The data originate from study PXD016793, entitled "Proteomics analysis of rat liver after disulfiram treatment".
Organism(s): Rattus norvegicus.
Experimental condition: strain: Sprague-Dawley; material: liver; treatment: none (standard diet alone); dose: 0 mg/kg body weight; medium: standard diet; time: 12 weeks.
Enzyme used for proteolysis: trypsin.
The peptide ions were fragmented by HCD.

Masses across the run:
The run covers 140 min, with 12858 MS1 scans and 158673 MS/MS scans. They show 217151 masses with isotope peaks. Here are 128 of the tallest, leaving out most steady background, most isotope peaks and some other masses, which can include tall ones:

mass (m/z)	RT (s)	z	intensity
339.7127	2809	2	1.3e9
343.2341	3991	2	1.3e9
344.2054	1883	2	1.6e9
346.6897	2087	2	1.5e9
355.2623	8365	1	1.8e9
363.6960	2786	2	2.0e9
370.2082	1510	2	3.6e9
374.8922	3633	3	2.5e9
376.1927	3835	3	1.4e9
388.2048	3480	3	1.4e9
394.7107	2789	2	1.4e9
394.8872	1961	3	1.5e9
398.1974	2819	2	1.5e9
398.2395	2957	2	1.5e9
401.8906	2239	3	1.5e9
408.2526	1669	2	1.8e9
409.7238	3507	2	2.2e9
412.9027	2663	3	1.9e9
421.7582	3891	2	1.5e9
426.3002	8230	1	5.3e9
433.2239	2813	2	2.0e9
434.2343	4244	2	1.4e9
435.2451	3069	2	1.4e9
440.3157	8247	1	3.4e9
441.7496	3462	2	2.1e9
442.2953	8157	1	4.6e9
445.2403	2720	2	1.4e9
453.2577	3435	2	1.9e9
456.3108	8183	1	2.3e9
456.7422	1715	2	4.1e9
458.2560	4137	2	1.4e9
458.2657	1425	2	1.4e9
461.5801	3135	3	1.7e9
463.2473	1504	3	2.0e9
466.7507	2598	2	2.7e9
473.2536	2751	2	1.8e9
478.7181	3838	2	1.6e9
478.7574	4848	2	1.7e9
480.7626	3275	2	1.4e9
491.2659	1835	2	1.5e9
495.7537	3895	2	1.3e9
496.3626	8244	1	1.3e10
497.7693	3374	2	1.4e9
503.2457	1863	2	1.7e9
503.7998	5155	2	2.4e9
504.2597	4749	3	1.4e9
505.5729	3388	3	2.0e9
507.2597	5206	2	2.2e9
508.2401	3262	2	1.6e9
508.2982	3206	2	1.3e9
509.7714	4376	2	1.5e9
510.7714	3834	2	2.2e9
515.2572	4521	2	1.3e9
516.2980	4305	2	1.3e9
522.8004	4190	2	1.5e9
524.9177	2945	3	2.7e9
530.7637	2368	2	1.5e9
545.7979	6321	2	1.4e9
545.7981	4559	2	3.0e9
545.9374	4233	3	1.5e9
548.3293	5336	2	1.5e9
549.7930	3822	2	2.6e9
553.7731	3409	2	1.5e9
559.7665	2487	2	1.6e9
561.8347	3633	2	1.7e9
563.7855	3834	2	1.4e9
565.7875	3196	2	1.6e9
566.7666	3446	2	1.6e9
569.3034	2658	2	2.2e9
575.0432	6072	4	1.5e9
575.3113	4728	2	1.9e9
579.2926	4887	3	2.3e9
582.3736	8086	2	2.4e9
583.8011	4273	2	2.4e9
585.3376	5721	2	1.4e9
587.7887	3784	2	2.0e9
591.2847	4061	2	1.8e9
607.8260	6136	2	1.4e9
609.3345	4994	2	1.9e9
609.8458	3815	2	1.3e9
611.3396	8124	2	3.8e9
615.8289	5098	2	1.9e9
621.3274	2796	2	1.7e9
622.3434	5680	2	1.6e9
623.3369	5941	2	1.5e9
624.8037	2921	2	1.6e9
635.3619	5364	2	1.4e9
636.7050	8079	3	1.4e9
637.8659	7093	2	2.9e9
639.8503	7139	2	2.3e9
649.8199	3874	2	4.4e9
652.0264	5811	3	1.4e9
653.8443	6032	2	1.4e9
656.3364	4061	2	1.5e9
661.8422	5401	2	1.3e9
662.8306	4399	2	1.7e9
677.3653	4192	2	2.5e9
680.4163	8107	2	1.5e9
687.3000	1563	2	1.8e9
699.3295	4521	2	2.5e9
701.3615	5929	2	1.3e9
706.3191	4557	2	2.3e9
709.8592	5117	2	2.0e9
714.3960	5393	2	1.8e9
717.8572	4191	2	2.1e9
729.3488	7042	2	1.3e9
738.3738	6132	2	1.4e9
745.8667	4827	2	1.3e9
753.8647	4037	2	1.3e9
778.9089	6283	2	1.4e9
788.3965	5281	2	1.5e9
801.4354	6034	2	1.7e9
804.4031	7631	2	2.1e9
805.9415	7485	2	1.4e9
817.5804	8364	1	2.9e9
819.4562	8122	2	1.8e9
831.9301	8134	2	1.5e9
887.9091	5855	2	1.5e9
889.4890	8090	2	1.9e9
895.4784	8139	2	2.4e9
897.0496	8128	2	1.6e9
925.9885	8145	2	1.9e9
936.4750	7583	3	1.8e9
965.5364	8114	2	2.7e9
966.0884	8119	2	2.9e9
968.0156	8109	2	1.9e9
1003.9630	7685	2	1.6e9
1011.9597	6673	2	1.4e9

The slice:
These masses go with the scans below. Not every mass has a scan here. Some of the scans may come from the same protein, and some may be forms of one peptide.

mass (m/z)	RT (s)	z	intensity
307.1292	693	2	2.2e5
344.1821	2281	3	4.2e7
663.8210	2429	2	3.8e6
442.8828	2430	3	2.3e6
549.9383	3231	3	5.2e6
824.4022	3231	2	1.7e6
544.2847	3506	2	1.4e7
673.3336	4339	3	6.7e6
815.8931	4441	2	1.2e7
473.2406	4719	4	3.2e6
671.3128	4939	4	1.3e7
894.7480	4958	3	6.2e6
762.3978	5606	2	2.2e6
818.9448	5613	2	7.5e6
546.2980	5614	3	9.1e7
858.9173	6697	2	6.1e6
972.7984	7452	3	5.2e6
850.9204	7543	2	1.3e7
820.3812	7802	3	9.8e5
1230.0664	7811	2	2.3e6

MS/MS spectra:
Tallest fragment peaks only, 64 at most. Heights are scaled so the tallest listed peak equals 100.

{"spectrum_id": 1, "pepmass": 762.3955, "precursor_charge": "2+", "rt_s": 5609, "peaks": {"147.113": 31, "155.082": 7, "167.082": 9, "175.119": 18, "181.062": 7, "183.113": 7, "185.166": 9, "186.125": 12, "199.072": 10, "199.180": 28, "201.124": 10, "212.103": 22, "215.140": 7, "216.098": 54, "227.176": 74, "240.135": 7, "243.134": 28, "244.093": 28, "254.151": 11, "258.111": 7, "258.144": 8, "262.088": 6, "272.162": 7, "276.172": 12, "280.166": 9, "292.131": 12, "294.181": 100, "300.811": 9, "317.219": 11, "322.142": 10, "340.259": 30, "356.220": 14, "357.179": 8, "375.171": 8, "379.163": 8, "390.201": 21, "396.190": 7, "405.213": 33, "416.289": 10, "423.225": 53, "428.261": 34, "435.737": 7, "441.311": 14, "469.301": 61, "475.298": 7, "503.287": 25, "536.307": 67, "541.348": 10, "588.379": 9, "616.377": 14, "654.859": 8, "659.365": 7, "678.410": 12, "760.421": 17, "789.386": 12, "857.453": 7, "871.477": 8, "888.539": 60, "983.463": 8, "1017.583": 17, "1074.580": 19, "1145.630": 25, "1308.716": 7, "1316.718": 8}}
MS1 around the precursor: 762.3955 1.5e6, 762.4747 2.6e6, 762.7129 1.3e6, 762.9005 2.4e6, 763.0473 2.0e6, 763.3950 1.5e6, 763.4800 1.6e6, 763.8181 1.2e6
Top hit: SQYQEPIHLPGVR
Assignment confidence: highly likely, 90%
Matched peaks: y1 175.119, y4 428.261, y5 541.348, y6 678.410, y8 888.539, y9 1017.583, y10 1145.630, y11 1308.716, y11++ 654.859, b2 216.098, b3 379.163, b8 983.463, b2-NH3 199.072, int. PGV 254.151

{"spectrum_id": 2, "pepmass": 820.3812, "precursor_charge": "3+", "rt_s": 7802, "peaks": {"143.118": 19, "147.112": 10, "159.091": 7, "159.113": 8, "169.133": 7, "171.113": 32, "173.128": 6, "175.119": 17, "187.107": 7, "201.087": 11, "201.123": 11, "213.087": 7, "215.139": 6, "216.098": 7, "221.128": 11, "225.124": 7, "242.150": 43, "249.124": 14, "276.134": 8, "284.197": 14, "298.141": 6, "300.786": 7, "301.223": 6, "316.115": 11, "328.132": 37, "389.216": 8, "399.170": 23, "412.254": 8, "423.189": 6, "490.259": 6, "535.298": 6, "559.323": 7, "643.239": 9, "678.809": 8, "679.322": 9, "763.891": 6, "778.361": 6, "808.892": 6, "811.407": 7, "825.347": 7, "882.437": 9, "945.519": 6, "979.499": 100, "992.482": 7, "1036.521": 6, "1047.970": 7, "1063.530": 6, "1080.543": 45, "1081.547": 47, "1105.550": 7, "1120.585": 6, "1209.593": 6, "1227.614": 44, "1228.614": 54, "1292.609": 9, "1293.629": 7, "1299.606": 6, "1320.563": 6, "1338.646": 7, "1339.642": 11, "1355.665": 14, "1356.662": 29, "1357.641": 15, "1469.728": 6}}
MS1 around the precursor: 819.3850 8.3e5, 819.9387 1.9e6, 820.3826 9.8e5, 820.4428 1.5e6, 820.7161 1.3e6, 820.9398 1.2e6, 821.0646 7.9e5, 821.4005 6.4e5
Top hit: C[+39.9949]LAAEDVTFIGPDTHAIQAM[+15.9949]GDK
Assignment confidence: less likely, 35%
Matched peaks: y1 147.112, y7 778.361, y12 1299.606, y13++ 678.809, y14 1469.728, y15++ 808.892, b3 328.132, b4 399.170, b6 643.239, b8-H2O 825.347

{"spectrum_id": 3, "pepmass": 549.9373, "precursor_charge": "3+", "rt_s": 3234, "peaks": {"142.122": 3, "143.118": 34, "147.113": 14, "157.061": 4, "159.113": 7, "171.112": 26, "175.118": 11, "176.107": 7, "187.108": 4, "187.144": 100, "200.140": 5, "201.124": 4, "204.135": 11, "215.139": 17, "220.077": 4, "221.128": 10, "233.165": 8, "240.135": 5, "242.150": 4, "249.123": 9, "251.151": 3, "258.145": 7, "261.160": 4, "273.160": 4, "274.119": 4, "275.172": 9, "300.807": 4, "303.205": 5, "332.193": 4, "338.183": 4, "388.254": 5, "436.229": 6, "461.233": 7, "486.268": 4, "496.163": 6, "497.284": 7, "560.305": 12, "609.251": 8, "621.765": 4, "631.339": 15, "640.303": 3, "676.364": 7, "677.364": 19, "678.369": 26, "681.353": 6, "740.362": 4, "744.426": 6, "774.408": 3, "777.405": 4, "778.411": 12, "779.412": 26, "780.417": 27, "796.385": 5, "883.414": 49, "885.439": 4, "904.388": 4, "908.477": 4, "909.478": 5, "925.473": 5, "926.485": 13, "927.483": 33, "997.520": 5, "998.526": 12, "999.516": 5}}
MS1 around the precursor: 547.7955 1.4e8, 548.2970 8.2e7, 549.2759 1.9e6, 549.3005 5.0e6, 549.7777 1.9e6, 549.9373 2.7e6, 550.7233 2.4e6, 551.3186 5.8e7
Top hit: C[+57.0215]SGEKEVNLAVENAK
Assignment confidence: highly likely, 90%
Matched peaks: y1 147.113, y3 332.193, y4 461.233, y5 560.305, y6 631.339, y7 744.426, b8 904.388, y2-H2O 200.140, y2-NH3 201.124, a2 220.077

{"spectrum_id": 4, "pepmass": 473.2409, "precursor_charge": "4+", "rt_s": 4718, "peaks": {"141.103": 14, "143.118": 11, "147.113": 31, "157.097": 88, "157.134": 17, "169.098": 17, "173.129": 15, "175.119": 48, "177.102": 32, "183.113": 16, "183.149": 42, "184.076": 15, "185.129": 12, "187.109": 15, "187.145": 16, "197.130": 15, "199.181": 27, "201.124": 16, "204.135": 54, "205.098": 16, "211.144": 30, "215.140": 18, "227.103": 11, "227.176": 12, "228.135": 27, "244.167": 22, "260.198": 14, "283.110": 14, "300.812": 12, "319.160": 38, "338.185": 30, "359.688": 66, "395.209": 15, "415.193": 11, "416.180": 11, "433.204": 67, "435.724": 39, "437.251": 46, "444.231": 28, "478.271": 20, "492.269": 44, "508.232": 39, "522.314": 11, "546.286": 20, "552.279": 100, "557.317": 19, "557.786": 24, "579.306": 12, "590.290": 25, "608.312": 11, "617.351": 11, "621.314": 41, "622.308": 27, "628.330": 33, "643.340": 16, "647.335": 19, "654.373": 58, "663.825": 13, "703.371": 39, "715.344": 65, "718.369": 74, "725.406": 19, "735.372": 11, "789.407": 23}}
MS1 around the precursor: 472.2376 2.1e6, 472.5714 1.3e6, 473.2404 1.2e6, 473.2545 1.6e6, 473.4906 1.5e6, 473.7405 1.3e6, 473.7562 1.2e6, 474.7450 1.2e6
Top hit: ERRDEIAIMETINN[+0.9840]GK
Assignment confidence: almost certain, 98%
Matched peaks: y1 147.113, y2 204.135, y3 319.160, y4 433.204, y5 546.286, y6 647.335, b7++ 435.724, b8++ 492.269, b9++ 557.786, b10++ 622.308, y2-NH3 187.109, y4-H2O 415.193, y4-NH3 416.180, b11-H2O++ 663.825

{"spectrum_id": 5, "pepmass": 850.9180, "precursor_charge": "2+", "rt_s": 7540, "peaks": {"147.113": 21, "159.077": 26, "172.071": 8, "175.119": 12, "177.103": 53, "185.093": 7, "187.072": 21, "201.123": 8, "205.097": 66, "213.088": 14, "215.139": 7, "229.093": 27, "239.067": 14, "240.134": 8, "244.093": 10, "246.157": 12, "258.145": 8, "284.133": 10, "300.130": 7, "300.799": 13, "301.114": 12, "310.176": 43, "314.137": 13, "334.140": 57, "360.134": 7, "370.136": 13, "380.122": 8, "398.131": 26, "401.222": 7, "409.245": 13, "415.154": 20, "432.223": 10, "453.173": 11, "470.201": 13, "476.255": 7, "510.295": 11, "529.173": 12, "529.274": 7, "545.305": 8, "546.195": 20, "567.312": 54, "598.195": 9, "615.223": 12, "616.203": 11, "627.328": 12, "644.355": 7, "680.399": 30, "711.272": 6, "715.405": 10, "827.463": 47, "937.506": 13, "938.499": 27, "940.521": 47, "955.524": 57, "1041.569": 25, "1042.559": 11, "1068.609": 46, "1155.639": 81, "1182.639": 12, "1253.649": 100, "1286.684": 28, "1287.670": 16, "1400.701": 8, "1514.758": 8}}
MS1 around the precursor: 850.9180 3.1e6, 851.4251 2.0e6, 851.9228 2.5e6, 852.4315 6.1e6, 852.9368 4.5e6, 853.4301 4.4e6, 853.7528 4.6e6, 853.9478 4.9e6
Top hit: DAGGNMSIQFLGTVYK
Assignment confidence: almost certain, 99%
Matched peaks: y1 147.113, y2 310.176, y3 409.245, y4 510.295, y5 567.312, y6 680.399, y7 827.463, y8 955.524, y9 1068.609, y10 1155.639, y11 1286.684, y14 1514.758, b2 187.072, b3 244.093, b4 301.114, b5 415.154, b6 546.195, y8-H2O 937.506, y8-NH3 938.499, b5-NH3 398.131, b6-NH3 529.173, b7-H2O 615.223, b7-NH3 616.203, a2 159.077, int. GN 172.071, int. SI 201.123, int. GGN 229.093, int. GTV-H2O 240.134, int. GTV 258.145, int. AGGN 300.130, int. GGNM 360.134
Probable second peptide in the scan: GFELPDTPQGLIGEAR (2+, m/z 850.44): y1 175.119, b2 205.097, y2 246.157, b3 334.140, y4 432.223, y5 545.305, y7 715.405, y9 940.521, y10 1041.569, y12 1253.649

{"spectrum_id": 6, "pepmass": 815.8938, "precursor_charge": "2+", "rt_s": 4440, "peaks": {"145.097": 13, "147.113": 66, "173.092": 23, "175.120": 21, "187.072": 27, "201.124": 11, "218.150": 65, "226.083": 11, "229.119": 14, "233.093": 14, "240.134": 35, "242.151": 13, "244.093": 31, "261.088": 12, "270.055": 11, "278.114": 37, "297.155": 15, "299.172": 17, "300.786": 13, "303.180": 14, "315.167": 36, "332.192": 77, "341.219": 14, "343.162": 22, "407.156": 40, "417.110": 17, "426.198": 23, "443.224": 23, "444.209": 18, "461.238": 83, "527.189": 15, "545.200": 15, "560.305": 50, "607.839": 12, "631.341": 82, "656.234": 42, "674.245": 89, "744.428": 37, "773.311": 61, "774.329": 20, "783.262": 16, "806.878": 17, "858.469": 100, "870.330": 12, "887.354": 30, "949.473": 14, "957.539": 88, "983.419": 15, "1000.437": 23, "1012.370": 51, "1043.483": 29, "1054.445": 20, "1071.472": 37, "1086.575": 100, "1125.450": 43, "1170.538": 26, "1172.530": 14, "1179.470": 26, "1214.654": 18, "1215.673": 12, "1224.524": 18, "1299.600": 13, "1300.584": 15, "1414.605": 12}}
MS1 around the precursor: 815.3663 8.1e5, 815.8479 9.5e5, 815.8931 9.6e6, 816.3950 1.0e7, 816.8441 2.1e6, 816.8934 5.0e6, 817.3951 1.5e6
Compared with scan 3, this peptide measures about 17.02 Da lighter. The peaks in common include scan 3's y1, y3, y4, y5, y6 and y7. Moved by the same mass: scan 3's b8 to 887.354.
Top hit: C[+39.9949]SGEKEVNLAVENAK
Assignment confidence: more likely than not, 70%
Matched peaks: y1 147.113, y2 218.150, y3 332.192, y4 461.238, y5 560.305, y6 631.341, y7 744.428, y8 858.469, y9 957.539, y10 1086.575, y11 1214.654, y11++ 607.839, b4 417.110, b5 545.200, b6 674.245, b7 773.311, b8 887.354, b9 1000.437, b10 1071.472, b11 1170.538, b12 1299.600, y2-NH3 201.124, y3-NH3 315.167, y4-H2O 443.224, y4-NH3 444.209, b3-H2O 270.055, b5-H2O 527.189, b6-H2O 656.234, b8-NH3 870.330, b9-NH3 983.419, b10-NH3 1054.445, a10 1043.483, precursor-H2O++ 806.878, int. GE 187.072, int. EN-H2O 226.083, int. EV 229.119, int. EN 244.093, int. NLA 299.172, int. EVN 343.162

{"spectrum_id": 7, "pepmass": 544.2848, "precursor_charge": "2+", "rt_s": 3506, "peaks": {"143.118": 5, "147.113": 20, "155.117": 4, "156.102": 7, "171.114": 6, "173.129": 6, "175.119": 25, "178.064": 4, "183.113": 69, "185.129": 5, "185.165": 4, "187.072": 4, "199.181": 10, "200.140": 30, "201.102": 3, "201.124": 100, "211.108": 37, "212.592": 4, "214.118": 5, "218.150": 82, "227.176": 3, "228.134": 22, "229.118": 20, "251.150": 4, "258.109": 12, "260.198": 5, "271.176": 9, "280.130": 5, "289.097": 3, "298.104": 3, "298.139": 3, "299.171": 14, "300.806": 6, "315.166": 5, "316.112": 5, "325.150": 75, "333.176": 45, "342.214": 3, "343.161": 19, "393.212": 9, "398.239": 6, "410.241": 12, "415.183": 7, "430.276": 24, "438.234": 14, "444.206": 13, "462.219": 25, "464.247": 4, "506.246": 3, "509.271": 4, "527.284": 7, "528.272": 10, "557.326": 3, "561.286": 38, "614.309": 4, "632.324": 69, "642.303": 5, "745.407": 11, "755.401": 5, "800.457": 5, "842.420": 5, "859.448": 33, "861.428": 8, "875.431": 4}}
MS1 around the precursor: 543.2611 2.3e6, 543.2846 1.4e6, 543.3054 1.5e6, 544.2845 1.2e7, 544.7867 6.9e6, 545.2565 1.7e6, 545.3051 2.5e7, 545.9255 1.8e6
Top hit: EVNLAVEN[+0.9840]AK
Assignment confidence: almost certain, 99%
Matched peaks: y1 147.113, y2 218.150, y3 333.176, y4 462.219, y5 561.286, y6 632.324, y7 745.407, y8 859.448, b2 229.118, b3 343.161, b5 527.284, y2-H2O 200.140, y4-H2O 444.206, y6-H2O 614.309, y8-NH3 842.420, b2-H2O 211.108, b3-H2O 325.150, b4-H2O 438.234, b5-H2O 509.271, a2 201.124, a3 315.166, int. AV-CO 143.118, int. AV 171.114, int. LA 185.129, int. N[+0.9840]A 187.072, int. VN 214.118, int. NL 228.134, int. EN[+0.9840]A-H2O 298.104, int. NLA 299.171, int. EN[+0.9840]A 316.112, int. VNLA 398.239, int. AVEN[+0.9840] 415.183

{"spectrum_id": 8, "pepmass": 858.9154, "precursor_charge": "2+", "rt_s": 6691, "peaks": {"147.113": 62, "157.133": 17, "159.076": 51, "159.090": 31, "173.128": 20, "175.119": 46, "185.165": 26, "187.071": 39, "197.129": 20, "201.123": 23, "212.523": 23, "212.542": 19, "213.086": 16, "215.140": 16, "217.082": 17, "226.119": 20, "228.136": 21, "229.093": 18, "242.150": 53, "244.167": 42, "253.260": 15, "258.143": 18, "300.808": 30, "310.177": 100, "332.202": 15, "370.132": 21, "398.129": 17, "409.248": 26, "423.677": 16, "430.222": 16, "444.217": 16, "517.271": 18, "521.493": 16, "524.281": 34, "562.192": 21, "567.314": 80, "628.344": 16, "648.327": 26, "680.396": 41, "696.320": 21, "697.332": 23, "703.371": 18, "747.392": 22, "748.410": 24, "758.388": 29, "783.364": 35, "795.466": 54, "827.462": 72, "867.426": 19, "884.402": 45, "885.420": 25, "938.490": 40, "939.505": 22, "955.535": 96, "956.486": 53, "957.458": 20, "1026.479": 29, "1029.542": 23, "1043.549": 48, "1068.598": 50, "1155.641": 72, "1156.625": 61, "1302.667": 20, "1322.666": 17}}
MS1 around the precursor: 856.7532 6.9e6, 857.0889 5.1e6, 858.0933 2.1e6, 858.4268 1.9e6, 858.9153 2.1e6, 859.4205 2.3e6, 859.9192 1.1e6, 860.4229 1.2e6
Against scan 5, the neutral mass is about 15.99 Da heavier. Recurring here: scan 5's y2, y3, y5, y6, y7, y8, y9 and y10. Moved by the same mass: that scan's b6 to 562.192, y11 to 1302.667.
Top hit: DAGGNM[+15.9949]SIQFLGTVYK
Assignment confidence: almost certain, 99%
Matched peaks: y1 147.113, y2 310.177, y3 409.248, y5 567.314, y6 680.396, y7 827.462, y8 955.535, y9 1068.598, y10 1155.641, y11 1302.667, b2 187.071, b6 562.192, y8-NH3 938.490, b5-NH3 398.129, a2 159.076, int. GGN 229.093, int. GTV 258.143

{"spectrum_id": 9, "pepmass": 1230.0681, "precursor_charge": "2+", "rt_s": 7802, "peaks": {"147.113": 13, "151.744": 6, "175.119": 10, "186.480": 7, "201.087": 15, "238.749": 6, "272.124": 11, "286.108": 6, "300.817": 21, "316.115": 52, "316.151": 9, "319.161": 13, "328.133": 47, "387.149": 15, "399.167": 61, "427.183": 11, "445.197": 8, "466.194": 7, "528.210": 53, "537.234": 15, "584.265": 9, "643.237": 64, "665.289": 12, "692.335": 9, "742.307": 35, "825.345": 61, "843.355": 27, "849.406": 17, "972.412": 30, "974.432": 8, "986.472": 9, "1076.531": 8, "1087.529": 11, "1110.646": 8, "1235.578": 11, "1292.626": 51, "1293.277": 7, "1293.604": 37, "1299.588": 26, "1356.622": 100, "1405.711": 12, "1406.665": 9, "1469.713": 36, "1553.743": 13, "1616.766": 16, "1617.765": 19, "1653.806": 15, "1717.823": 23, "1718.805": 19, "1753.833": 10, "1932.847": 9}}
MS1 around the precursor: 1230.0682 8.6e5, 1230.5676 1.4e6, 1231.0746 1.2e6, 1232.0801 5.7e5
Top hit: C[+39.9949]LAAEDVTFIGPDTHAIQAM[+15.9949]GDK
Assignment confidence: more likely than not, 70%
Matched peaks: y1 147.113, y3 319.161, y4 466.194, y5 537.234, y6 665.289, y8 849.406, y9 986.472, y10 1087.529, y12 1299.588, y13 1356.622, y14 1469.713, y15 1616.766, y16 1717.823, b3 328.133, b4 399.167, b5 528.210, b6 643.237, b7 742.307, b8 843.355, y13-CH4SO 1292.626, y14-CH4SO 1405.711, b8-H2O 825.345, b9-H2O 972.412, int. AE 201.087, int. AAE 272.124, int. AED 316.115, int. DVT 316.151, int. AAED 387.149, y15 M+1 1617.765

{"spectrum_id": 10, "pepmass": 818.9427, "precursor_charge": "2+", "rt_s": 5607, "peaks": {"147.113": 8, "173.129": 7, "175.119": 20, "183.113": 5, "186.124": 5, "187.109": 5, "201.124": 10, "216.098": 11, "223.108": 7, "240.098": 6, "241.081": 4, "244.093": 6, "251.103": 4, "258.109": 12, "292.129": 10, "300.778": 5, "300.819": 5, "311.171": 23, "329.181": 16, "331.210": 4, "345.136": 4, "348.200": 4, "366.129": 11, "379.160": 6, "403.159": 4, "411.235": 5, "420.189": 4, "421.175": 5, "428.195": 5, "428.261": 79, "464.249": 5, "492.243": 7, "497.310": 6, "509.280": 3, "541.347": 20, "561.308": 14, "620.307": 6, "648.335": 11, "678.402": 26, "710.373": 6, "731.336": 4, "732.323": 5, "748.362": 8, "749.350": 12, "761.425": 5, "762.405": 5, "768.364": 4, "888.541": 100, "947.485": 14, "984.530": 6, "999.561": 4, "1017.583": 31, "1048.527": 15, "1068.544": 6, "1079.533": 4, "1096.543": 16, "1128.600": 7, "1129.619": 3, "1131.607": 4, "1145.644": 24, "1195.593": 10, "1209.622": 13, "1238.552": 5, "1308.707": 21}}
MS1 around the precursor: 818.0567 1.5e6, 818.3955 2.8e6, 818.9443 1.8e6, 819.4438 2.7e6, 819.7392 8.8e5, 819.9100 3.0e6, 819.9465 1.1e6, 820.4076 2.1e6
Against scan 1, the neutral mass is about 113.09 Da heavier. Recurring here: that scan's y1, y4, y5, y6, y8, y9, y10 and y11. Moved by the same mass: that scan's b8 to 1096.543 (b9 here).
Top hit: LSQYQEPIHLPGVR
Assignment confidence: almost certain, 99%
Matched peaks: y1 175.119, y3 331.210, y4 428.261, y5 541.347, y6 678.402, y8 888.541, y9 1017.583, y10 1145.644, y11 1308.707, y13++ 762.405, b2 201.124, b3 329.181, b4 492.243, b5 620.307, b6 749.350, b9 1096.543, b10 1209.622, y4-NH3 411.235, y12-NH3++ 710.373, b2-H2O 183.113, b3-H2O 311.171, b6-H2O 731.336, b6-NH3 732.323, a2 173.129, a4 464.249, a9 1068.544, int. SQ 216.098, int. QE-H2O 240.098, int. QE 258.109, int. QY 292.129, int. PIH 348.200, int. SQY 379.160, int. YQE-H2O 403.159, int. QYQ 420.189, int. YQE 421.175

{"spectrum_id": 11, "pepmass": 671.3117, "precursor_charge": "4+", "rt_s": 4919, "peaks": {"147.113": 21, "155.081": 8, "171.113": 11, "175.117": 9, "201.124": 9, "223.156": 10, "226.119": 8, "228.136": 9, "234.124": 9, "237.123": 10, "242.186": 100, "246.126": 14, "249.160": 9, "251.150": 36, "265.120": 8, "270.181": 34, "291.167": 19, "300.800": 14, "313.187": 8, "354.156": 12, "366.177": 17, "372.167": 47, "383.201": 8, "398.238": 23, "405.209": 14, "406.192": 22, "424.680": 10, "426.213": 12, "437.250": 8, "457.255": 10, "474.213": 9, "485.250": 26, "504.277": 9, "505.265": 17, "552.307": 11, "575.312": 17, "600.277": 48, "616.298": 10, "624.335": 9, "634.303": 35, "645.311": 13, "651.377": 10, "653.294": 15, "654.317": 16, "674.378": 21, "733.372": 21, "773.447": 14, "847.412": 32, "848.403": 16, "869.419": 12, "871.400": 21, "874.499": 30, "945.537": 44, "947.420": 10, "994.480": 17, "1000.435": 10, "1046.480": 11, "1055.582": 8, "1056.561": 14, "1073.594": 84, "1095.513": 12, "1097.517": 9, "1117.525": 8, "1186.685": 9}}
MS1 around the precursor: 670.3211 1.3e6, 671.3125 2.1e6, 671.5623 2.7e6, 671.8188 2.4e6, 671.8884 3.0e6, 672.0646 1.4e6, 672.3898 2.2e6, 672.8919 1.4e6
Top hit: LHDEDHTVVASNN[+0.9840]GPTFNVEVDGSK
Assignment confidence: more likely than not, 80%
Alternative assignments: LHDEDHTVVASN[+0.9840]NGPTFNVEVDGSK (less likely, 15%)
The site of the modification is ambiguous.
Matched peaks for the leading candidate: y1 147.113, y3 291.167, y4 406.192, y5 505.265, y6 634.303, y7 733.372, y8 847.412, y9 994.480, b2 251.150, b3 366.177, b7++ 424.680, b8 947.420, b8++ 474.213, b9 1046.480, b10 1117.525, y6-H2O 616.298, a2 223.156, int. VVA 270.181, int. HTVV 437.250

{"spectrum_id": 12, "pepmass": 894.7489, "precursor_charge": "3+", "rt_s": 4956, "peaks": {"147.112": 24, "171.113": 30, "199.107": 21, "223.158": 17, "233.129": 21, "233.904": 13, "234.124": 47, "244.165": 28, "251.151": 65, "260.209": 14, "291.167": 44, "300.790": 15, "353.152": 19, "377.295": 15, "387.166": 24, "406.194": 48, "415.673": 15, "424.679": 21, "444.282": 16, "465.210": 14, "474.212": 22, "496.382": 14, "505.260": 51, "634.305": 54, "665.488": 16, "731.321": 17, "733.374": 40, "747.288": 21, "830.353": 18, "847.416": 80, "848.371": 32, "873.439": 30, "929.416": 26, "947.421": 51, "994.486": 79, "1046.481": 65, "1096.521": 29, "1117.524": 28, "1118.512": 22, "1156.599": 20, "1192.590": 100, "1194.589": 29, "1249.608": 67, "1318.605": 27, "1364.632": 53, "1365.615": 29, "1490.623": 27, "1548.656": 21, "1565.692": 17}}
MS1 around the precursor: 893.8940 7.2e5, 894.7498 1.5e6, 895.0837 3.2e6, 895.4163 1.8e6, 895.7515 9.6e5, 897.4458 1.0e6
Top hit: LHDEDHTVVASNN[+0.9840]GPTFNVEVDGSK
Assignment confidence: highly likely, 95%
Matched peaks: y1 147.112, y3 291.167, y4 406.194, y5 505.260, y6 634.305, y7 733.374, y8 847.416, y9 994.486, y11 1192.590, y12 1249.608, y13 1364.632, y15 1565.692, b2 251.151, b7++ 424.679, b8 947.421, b8++ 474.212, b9 1046.481, b10 1117.524, b12 1318.605, y14-NH3++ 731.321, b7-H2O 830.353, b7-H2O++ 415.673, b8-H2O 929.416, b8-H2O++ 465.210, a2 223.158, int. VA 171.113, int. PT 199.107

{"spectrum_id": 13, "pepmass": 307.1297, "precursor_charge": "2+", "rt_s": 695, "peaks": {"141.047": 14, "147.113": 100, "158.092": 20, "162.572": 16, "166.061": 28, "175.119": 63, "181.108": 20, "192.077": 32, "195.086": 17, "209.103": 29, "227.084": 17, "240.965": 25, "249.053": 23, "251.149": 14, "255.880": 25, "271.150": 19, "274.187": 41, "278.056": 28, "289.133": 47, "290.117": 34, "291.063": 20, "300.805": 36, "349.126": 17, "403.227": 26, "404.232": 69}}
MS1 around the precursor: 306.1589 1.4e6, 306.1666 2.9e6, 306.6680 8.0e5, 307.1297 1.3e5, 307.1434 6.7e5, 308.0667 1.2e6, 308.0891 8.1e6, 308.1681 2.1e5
Top hit: unidentified

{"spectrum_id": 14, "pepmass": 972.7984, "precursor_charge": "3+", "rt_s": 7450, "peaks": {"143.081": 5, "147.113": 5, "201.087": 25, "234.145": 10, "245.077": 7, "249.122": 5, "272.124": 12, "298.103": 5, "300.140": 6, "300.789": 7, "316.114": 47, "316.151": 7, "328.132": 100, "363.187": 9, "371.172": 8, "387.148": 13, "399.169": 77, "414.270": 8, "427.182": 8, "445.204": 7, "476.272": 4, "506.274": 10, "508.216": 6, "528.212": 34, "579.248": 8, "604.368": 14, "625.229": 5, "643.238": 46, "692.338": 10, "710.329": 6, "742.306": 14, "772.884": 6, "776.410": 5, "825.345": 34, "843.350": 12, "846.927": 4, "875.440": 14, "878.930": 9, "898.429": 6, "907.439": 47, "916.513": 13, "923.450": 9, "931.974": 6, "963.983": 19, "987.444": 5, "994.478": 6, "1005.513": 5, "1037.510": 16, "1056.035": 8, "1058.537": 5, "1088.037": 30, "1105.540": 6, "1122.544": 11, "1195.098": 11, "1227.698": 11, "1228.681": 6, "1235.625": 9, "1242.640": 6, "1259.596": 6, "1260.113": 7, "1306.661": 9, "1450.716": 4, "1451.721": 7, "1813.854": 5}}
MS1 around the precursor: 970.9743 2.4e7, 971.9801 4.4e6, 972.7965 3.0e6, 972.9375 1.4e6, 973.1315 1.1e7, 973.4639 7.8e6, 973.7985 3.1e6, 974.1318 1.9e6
Top hit: C[+39.9949]LAAEDVTFIGPDTHAIQAM[+15.9949]GDKIESK
Assignment confidence: more likely than not, 70%
Matched peaks: y1 147.113, y2 234.145, y3 363.187, y4 476.272, y5 604.368, y7 776.410, y8 923.450, y9 994.478, y10 1122.544, y11 1235.625, y12 1306.661, y14++ 772.884, y16++ 878.930, y17 1813.854, y17++ 907.439, y18++ 963.983, y19++ 1037.510, y20++ 1088.037, y22++ 1195.098, y23++ 1259.596, b3 328.132, b4 399.169, b5 528.212, b6 643.238, b7 742.306, b8 843.350, y16-CH4SO++ 846.927, y17-CH4SO++ 875.440, y17-H2O++ 898.429, y19-CH4SO++ 1005.513, y20-CH4SO++ 1056.035, b6-H2O 625.229, b8-H2O 825.345, a3 300.140, a4 371.172, int. AA 143.081, int. AE 201.087, int. ED 245.077, int. TF 249.122, int. AAE 272.124, int. AED-H2O 298.103, int. AED 316.114, int. DVT 316.151, int. AAED 387.148

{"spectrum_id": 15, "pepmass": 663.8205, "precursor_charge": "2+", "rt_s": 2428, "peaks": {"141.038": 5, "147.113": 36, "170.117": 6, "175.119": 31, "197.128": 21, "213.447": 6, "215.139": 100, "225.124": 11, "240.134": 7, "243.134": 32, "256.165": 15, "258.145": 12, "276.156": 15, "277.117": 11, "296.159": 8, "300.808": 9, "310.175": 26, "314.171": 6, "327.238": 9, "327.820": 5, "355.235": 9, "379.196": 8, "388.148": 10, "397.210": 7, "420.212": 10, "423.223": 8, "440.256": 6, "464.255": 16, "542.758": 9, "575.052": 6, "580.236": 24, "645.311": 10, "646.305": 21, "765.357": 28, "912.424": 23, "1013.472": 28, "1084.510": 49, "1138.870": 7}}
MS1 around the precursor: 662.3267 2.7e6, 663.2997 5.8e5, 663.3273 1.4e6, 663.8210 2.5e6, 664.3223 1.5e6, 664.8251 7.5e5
Top hit: EIATFK[+57.0215]C[+57.0215]SGEK
Assignment confidence: highly likely, 90%
Matched peaks: y1 147.113, y2 276.156, y4 420.212, y5 580.236, y6 765.357, y7 912.424, y8 1013.472, y9 1084.510, y9++ 542.758, b2 243.134, b3 314.171, y2-H2O 258.145, b2-H2O 225.124, b3-H2O 296.159, b4-H2O 397.210, a2 215.139

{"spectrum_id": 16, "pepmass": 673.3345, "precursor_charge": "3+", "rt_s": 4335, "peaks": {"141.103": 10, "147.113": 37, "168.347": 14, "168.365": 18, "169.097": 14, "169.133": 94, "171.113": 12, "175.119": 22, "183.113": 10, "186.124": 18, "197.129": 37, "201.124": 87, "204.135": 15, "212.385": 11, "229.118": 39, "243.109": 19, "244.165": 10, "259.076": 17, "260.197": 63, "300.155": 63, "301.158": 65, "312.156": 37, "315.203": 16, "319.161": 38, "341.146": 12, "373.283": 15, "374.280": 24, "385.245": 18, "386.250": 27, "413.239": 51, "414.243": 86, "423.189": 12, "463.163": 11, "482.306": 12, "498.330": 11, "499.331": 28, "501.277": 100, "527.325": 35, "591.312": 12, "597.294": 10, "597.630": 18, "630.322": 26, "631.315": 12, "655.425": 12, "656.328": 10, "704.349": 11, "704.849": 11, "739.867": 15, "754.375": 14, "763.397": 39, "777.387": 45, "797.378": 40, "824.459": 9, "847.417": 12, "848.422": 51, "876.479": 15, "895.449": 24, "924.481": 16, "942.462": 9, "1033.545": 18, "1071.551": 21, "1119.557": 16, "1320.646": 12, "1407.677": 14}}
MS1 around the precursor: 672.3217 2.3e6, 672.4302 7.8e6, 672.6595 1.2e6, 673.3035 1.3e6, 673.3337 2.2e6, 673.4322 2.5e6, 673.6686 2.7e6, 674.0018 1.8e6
Top hit: VEPVDASGTEK[+57.0215]AFEPATGR
Assignment confidence: highly likely, 90%
Matched peaks: y1 175.119, y5 501.277, y6 630.322, y7 777.387, y8 848.422, y9 1033.545, y12 1320.646, y13 1407.677, y13++ 704.349, y14++ 739.867, y15++ 797.378, y17++ 895.449, y17+++ 597.294, b2 229.118, a2 201.124, int. PVD 312.156, y17+++ M+1 597.630, y13++ M+1 704.849

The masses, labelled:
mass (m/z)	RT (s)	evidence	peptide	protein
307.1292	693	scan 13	no label	-
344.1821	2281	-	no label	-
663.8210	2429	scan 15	EIATFK[+57.0215]C[+57.0215]SGEK	Aldh9a1
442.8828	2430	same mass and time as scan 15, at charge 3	EIATFK[+57.0215]C[+57.0215]SGEK	Aldh9a1
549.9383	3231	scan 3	C[+57.0215]SGEKEVNLAVENAK	Aldh9a1
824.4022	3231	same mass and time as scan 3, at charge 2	C[+57.0215]SGEKEVNLAVENAK	Aldh9a1
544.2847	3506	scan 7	EVNLAVEN[+0.9840]AK	Aldh9a1
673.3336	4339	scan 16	VEPVDASGTEK[+57.0215]AFEPATGR	Aldh9a1
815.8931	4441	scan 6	C[+39.9949]SGEKEVNLAVENAK (uncertain)	Aldh9a1, if the peptide is right
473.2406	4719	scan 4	ERRDEIAIMETINN[+0.9840]GK	Aldh9a1
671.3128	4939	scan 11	LHDEDHTVVASNN[+0.9840]GPTFNVEVDGSK (site uncertain)	Pcca
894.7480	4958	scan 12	LHDEDHTVVASNN[+0.9840]GPTFNVEVDGSK	Pcca
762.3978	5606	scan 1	SQYQEPIHLPGVR	Pcca
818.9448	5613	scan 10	LSQYQEPIHLPGVR	Pcca
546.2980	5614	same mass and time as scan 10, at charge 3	LSQYQEPIHLPGVR	Pcca
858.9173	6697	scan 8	DAGGNM[+15.9949]SIQFLGTVYK	Pcca
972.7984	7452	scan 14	C[+39.9949]LAAEDVTFIGPDTHAIQAM[+15.9949]GDKIESK (uncertain)	Pcca, if the peptide is right
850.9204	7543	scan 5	DAGGNMSIQFLGTVYK	Pcca
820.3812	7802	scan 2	C[+39.9949]LAAEDVTFIGPDTHAIQAM[+15.9949]GDK (only a guess)	Pcca, if the peptide is right
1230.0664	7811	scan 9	C[+39.9949]LAAEDVTFIGPDTHAIQAM[+15.9949]GDK (uncertain)	Pcca, if the peptide is right

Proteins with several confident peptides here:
- Scans 1, 5, 8, 10, 11 and 12: 4 peptides of Propionyl-CoA carboxylase alpha chain, mitochondrial (Pcca, P14882). These scans cover residues 426-439, 574-598 and 629-644 of its 737 residues. Scans 2, 9 and 14 may belong here too.
- Scans 3, 4, 7, 15 and 16: 5 peptides of 4-trimethylaminobutyraldehyde dehydrogenase (Aldh9a1, Q9JLJ3). These scans cover residues 20-59 and 86-101 of its 494 residues. Scan 6 may belong here too.